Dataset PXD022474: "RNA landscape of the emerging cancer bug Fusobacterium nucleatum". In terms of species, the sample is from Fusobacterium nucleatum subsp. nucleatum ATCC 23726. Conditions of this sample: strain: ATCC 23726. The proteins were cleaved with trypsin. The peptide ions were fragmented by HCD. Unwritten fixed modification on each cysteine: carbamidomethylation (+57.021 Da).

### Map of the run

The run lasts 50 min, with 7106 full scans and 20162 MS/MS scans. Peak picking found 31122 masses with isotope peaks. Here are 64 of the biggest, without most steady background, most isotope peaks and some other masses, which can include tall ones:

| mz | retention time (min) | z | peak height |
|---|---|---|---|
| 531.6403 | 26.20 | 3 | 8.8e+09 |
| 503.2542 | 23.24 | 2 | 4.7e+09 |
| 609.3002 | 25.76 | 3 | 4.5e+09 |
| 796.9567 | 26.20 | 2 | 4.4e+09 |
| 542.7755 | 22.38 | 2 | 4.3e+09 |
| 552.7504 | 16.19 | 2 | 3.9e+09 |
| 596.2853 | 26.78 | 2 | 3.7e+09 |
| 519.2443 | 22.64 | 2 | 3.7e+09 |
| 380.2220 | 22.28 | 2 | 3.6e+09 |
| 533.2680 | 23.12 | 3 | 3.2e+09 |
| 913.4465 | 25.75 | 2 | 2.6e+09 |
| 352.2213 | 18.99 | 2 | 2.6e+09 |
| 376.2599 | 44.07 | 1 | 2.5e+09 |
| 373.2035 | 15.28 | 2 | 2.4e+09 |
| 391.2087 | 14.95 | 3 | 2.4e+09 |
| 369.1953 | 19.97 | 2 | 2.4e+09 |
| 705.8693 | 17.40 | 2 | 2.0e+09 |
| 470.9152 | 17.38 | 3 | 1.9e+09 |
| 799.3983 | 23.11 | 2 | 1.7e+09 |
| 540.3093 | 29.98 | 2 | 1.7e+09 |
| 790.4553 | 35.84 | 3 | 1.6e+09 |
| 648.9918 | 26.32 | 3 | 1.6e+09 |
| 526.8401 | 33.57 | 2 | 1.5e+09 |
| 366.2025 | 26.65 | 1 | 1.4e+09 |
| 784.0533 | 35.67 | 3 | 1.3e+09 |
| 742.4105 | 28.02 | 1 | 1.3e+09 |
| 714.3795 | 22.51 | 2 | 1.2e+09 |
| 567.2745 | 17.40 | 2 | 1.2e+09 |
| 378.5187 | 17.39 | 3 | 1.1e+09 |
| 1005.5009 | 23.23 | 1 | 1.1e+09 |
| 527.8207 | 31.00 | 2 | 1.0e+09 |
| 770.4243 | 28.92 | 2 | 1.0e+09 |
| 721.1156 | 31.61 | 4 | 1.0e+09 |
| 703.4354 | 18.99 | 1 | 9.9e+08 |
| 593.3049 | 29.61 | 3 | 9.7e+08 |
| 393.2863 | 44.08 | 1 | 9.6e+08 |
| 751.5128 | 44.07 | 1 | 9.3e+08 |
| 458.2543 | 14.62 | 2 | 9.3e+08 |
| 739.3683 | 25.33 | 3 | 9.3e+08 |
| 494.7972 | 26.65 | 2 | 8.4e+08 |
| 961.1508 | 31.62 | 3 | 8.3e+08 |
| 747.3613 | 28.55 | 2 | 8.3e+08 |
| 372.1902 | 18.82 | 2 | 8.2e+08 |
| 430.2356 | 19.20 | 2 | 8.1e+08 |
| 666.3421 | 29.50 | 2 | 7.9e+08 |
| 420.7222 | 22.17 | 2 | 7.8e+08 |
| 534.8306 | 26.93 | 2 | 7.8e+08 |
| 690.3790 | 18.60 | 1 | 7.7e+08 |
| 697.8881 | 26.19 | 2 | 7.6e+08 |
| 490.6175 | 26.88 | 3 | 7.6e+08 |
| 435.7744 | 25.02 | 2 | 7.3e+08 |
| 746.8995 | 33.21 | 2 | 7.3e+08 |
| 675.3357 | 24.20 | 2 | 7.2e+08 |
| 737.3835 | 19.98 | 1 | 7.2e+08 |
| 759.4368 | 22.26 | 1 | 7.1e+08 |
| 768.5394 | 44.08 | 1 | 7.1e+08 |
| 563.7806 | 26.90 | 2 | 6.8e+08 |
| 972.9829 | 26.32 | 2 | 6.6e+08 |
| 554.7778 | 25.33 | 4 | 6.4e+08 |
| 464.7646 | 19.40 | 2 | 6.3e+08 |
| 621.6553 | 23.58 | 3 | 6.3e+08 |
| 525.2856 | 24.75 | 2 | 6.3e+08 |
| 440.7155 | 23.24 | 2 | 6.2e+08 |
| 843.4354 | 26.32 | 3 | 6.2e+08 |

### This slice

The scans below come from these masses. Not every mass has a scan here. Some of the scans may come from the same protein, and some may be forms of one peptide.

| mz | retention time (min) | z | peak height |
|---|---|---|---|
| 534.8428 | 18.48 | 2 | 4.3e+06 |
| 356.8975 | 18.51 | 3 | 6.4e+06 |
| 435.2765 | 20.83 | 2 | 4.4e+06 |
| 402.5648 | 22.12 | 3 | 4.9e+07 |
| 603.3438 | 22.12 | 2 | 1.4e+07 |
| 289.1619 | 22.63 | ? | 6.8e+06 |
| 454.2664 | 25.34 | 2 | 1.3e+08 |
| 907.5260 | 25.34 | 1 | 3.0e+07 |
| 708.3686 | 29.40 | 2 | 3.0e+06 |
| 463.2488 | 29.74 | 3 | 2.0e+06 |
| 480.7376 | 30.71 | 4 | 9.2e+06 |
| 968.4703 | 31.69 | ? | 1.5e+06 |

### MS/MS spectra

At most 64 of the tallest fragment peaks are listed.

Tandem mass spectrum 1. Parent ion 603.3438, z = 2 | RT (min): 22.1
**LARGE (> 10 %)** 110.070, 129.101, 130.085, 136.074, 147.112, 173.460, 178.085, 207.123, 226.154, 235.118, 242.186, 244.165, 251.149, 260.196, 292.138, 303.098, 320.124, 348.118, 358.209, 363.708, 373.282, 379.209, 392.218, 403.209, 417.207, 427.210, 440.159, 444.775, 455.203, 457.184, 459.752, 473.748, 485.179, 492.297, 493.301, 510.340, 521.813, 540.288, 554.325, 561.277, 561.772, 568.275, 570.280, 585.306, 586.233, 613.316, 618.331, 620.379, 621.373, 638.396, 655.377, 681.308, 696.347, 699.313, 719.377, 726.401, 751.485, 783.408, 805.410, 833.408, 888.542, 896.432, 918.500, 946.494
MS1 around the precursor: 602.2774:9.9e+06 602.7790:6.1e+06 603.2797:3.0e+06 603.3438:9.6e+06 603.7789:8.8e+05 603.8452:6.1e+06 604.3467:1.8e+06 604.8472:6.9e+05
Proposed sequence: YGPHIQHLLK - very strong
From: Metallo-beta-lactamase domain protein (HMPREF0397_1186, D5RDA1)
Peak labels:
  147.112 y1 +K
  260.196 y2 +L
  373.282 y3 +L
  510.340 y4 +H
  638.396 y5 +Q
  751.485 y6 +I
  888.542 y7 +H
  444.775 y7++
  493.301 y8++ +P
  521.813 y9++ +G
  455.203 b4
  696.347 b6 +IQ
  833.408 b7 +H
  417.207 b7++
  946.494 b8 +L
  473.748 b8++
  129.101 y1-H2O
  130.085 y1-NH3
  242.186 y2-H2O
  621.373 y5-NH3
  427.210 a4
  805.410 a7
  918.500 a8
  207.123 int. PH-CO
  235.118 int. PH
  251.149 int. HI
  292.138 int. GPH
  379.209 int. HIQ
  492.297 int. IQHL
  726.401 int. PHIQHL
  110.070 imm(H)
  136.074 imm(Y)

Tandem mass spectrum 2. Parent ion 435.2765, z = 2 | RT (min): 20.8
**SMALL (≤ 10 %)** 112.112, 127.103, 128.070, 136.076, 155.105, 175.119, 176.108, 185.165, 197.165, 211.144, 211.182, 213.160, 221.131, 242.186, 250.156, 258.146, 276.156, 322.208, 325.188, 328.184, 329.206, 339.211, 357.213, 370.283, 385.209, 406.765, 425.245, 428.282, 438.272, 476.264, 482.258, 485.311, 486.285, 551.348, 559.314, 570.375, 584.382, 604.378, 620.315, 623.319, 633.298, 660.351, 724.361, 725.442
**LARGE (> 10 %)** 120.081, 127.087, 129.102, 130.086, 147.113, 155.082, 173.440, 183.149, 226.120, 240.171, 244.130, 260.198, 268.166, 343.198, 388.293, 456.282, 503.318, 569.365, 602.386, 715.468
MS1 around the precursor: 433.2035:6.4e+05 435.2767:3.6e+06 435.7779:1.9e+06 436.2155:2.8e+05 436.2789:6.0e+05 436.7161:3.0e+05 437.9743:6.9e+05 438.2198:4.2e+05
Proposed sequence: GPIVDKIK - very strong
From: Metallo-beta-lactamase domain protein (HMPREF0397_1186, D5RDA1)
Peak labels:
  147.113 y1 +K
  260.198 y2 +I
  388.293 y3 +K
  503.318 y4 +D
  602.386 y5 +V
  715.468 y6 +I
  406.765 y7++ +P
  155.082 b2 +GP
  268.166 b3 +I
  482.258 b5 +VD
  129.102 y1-H2O
  130.086 y1-NH3
  242.186 y2-H2O
  370.283 y3-H2O
  485.311 y4-H2O
  486.285 y4-NH3
  584.382 y5-H2O
  250.156 b3-H2O
  127.087 a2
  240.171 a3
  183.149 int. PI-CO
  185.165 int. IV-CO
  211.144 int. PI
  213.160 int. IV
  244.130 int. DK
  328.184 int. IVD
  343.198 int. VDK
  357.213 int. DKI
  456.282 int. IVDK

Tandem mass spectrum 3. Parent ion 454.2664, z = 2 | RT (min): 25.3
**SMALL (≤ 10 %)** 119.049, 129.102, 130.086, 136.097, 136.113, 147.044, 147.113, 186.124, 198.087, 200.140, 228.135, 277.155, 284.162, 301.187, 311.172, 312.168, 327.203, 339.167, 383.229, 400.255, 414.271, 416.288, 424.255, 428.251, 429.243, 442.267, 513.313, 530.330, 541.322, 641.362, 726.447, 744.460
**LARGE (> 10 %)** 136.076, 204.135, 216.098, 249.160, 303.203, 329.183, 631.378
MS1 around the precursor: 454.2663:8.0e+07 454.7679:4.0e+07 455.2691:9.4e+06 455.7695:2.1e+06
Proposed sequence: YLTNIVGK - very strong
From: Metallo-beta-lactamase domain protein (HMPREF0397_1186, D5RDA1)
Peak labels:
  147.113 y1 +K
  204.135 y2 +G
  303.203 y3 +V
  416.288 y4 +I
  530.330 y5 +N
  631.378 y6 +T
  744.460 y7 +L
  277.155 b2 +YL
  129.102 y1-H2O
  130.086 y1-NH3
  186.124 y2-H2O
  726.447 y7-H2O
  249.160 a2
  198.087 int. TN-H2O
  200.140 int. NI-CO
  216.098 int. TN
  228.135 int. NI
  311.172 int. LTN-H2O
  327.203 int. NIV
  329.183 int. LTN
  428.251 int. TNIV
  442.267 int. LTNI
  136.076 imm(Y)

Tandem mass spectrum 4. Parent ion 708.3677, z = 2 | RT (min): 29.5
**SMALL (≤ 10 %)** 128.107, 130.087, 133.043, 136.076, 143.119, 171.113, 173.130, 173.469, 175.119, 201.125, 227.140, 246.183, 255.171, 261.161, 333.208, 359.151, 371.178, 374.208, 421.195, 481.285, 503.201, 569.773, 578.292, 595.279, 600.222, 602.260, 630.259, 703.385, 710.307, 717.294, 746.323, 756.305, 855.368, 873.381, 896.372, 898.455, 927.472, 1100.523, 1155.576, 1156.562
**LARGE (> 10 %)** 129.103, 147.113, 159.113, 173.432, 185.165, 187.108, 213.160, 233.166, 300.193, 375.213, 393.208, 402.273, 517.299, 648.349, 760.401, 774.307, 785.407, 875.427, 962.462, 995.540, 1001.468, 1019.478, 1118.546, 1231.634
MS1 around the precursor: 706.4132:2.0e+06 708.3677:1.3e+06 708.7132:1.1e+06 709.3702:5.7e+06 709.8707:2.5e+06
Proposed sequence: FICPLHGVVW[Dioxidation]R - very weak
From: Metallo-beta-lactamase domain protein (HMPREF0397_1186, D5RDA1), if the peptide is right
Peak labels:
  175.119 y1 +R
  648.349 y5
  785.407 y6 +H
  393.208 y6++
  995.540 y8 +PL
  1155.576 y9 +C
  578.292 y9++
  261.161 b2 +FI
  421.195 b3 +C
  569.773 y9-NH3++
  233.166 a2
  133.043 imm(C(cam))

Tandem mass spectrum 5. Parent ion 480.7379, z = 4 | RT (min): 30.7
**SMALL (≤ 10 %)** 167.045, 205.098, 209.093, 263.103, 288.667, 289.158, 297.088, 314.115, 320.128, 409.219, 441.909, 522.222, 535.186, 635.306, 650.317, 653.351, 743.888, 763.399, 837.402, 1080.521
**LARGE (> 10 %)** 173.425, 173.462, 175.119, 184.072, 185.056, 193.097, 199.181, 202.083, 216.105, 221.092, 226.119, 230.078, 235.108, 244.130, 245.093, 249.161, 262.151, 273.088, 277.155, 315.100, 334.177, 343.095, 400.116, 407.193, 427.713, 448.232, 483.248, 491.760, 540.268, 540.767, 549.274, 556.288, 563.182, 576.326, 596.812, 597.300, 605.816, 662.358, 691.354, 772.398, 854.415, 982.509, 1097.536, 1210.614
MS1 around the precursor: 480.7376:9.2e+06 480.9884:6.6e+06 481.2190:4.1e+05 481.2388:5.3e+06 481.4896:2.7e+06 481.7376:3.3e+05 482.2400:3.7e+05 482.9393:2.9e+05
Proposed sequence: NDFGYLIDKYDKWSR - weak; or NDFGYIIDKYDKWSR - weak
From: Metallo-beta-lactamase domain protein (HMPREF0397_1186, D5RDA1)
Peak labels, taking the likeliest candidate:
  175.119 y1 +R
  262.151 y2 +S
  448.232 y3 +W
  576.326 y4 +K
  288.667 y4++
  691.354 y5 +D
  854.415 y6 +Y
  427.713 y6++
  982.509 y7 +K
  491.760 y7++
  1097.536 y8 +D
  549.274 y8++
  1210.614 y9 +I
  605.816 y9++
  662.358 y10++ +L
  441.909 y10+++
  743.888 y11++ +Y
  772.398 y12++ +G
  230.078 b2 +ND
  216.105 y3-NH3++
  483.248 y7-NH3++
  1080.521 y8-NH3
  540.268 y8-H2O++
  596.812 y9-H2O++
  597.300 y9-NH3++
  653.351 y10-H2O++
  763.399 y12-H2O++
  202.083 a2
  193.097 int. GY-CO
  205.098 int. FG
  221.092 int. GY
  235.108 int. DF-CO
  244.130 int. DK
  249.161 int. YL-CO
  263.103 int. DF
  277.155 int. YL
  334.177 int. GYL
  407.193 int. DKY
  522.222 int. DKYD

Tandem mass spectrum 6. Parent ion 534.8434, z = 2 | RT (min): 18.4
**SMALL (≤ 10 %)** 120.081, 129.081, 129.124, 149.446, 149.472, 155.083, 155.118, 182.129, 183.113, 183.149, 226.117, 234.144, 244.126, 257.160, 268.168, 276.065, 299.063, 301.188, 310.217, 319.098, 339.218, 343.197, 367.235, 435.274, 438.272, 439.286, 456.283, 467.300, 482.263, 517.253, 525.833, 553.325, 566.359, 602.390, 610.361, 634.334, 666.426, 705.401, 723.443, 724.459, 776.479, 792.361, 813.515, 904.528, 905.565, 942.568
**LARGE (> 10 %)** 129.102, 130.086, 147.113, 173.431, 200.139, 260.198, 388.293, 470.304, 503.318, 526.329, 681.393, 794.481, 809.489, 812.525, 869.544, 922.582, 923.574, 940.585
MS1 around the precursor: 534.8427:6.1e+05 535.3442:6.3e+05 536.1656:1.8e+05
Relative to scan 2, the neutral mass is about 199.13 Da heavier. The peaks in common include that scan's y1, y2, y3, y4 and y5. Shifted by that mass: scan 2's b3 to 467.300 (b5 here), b5 to 681.393 (b7 here).
Proposed sequence: KAGPIVDKIK - very strong
From: Metallo-beta-lactamase domain protein (HMPREF0397_1186, D5RDA1)
Peak labels:
  147.113 y1 +K
  260.198 y2 +I
  388.293 y3 +K
  503.318 y4 +D
  602.390 y5 +V
  812.525 y7 +PI
  869.544 y8 +G
  435.274 y8++
  940.585 y9 +A
  200.139 b2 +KA
  257.160 b3 +G
  467.300 b5 +PI
  566.359 b6 +V
  681.393 b7 +D
  809.489 b8 +K
  922.582 b9 +I
  129.102 y1-H2O
  130.086 y1-NH3
  182.129 b2-H2O
  183.113 b2-NH3
  525.833 precursor-H2O++
  526.329 precursor-NH3++
  155.083 int. GP
  226.117 int. AGP
  268.168 int. GPI
  343.197 int. VDK
  367.235 int. GPIV
  456.283 int. IVDK

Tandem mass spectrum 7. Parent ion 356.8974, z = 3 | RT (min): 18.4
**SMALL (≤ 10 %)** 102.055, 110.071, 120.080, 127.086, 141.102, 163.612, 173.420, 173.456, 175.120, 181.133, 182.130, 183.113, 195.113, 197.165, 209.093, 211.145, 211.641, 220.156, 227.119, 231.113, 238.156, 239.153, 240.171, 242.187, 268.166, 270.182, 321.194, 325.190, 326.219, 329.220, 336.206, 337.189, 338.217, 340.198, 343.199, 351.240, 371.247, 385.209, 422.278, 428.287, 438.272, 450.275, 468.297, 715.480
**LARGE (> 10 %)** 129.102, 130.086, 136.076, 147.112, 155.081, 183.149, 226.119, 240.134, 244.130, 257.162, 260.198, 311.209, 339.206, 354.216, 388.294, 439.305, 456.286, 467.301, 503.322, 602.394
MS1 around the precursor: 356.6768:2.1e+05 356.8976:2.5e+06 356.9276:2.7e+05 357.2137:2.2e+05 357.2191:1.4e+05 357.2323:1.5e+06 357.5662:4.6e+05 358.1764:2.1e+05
Same neutral mass as scan 6, in a different charge state and at about the same time. The peaks in common include that scan's b3, b5, y1, y2, y3, y4 and y5.
Proposed sequence: KAGPIVDKIK - very strong
From: Metallo-beta-lactamase domain protein (HMPREF0397_1186, D5RDA1)
Peak labels:
  147.112 y1 +K
  260.198 y2 +I
  388.294 y3 +K
  503.322 y4 +D
  602.394 y5 +V
  715.480 y6 +I
  257.162 b3 +KAG
  354.216 b4 +P
  467.301 b5 +I
  129.102 y1-H2O
  130.086 y1-NH3
  242.187 y2-H2O
  182.130 b2-H2O
  183.113 b2-NH3
  239.153 b3-H2O
  240.134 b3-NH3
  120.080 b3-H2O++
  336.206 b4-H2O
  337.189 b4-NH3
  450.275 b5-NH3
  326.219 a4
  439.305 a5
  226.119 int. AGP
  268.166 int. GPI
  339.206 int. AGPI
  343.199 int. VDK
  456.286 int. IVDK

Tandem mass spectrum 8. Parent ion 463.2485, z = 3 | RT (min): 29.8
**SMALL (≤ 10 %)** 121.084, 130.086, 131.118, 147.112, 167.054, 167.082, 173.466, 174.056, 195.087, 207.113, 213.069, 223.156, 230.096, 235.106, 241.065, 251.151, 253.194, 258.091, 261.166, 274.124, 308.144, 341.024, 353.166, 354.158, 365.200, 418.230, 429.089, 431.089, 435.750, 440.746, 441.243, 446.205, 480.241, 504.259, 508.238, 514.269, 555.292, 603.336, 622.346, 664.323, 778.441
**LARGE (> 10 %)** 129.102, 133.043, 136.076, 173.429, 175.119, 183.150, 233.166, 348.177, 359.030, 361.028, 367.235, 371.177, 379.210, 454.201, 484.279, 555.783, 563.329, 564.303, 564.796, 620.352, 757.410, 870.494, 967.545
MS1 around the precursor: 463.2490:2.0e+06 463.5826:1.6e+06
Proposed sequence: FICPLHGVVW[Trp->Kynurenin]R - strong
From: Metallo-beta-lactamase domain protein (HMPREF0397_1186, D5RDA1)
Peak labels:
  175.119 y1 +R
  365.200 y2 +W[Trp->Kynurenin]
  563.329 y4 +VV
  620.352 y5 +G
  757.410 y6 +H
  379.210 y6++
  870.494 y7 +L
  435.750 y7++
  967.545 y8 +P
  484.279 y8++
  564.303 y9++ +C
  603.336 y5-NH3
  555.783 y9-NH3++
  233.166 a2
  195.087 int. HG
  223.156 int. LH-CO
  230.096 int. CP-CO
  251.151 int. LH
  258.091 int. CP
  274.124 int. IC
  371.177 int. ICP
  508.238 int. CPLH
  133.043 imm(C(cam))

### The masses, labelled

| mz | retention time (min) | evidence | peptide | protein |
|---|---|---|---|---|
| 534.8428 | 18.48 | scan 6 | KAGPIVDKIK | Metallo-beta-lactamase domain protein (D5RDA1) |
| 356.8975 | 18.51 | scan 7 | KAGPIVDKIK | Metallo-beta-lactamase domain protein (D5RDA1) |
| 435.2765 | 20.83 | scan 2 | GPIVDKIK | Metallo-beta-lactamase domain protein (D5RDA1) |
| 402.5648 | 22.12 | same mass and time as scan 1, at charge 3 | YGPHIQHLLK | Metallo-beta-lactamase domain protein (D5RDA1) |
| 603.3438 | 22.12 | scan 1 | YGPHIQHLLK | Metallo-beta-lactamase domain protein (D5RDA1) |
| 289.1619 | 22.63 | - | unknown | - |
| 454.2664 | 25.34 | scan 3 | YLTNIVGK | Metallo-beta-lactamase domain protein (D5RDA1) |
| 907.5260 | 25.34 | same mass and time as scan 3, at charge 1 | YLTNIVGK | Metallo-beta-lactamase domain protein (D5RDA1) |
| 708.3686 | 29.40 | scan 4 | FICPLHGVVW[Dioxidation]R (only a guess) | Metallo-beta-lactamase domain protein (D5RDA1), if the peptide is right |
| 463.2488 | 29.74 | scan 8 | FICPLHGVVW[Trp->Kynurenin]R | Metallo-beta-lactamase domain protein (D5RDA1) |
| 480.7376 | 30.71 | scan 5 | NDFGYLIDKYDKWSR (I or L uncertain) | Metallo-beta-lactamase domain protein (D5RDA1) |
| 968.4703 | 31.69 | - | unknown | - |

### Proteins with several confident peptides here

- Scans 1, 2, 3, 5, 6, 7 and 8: 6 peptides of Metallo-beta-lactamase domain protein (HMPREF0397_1186, D5RDA1). These scans cover residues 198-251 of its 405 residues. Scan 4 may belong here too.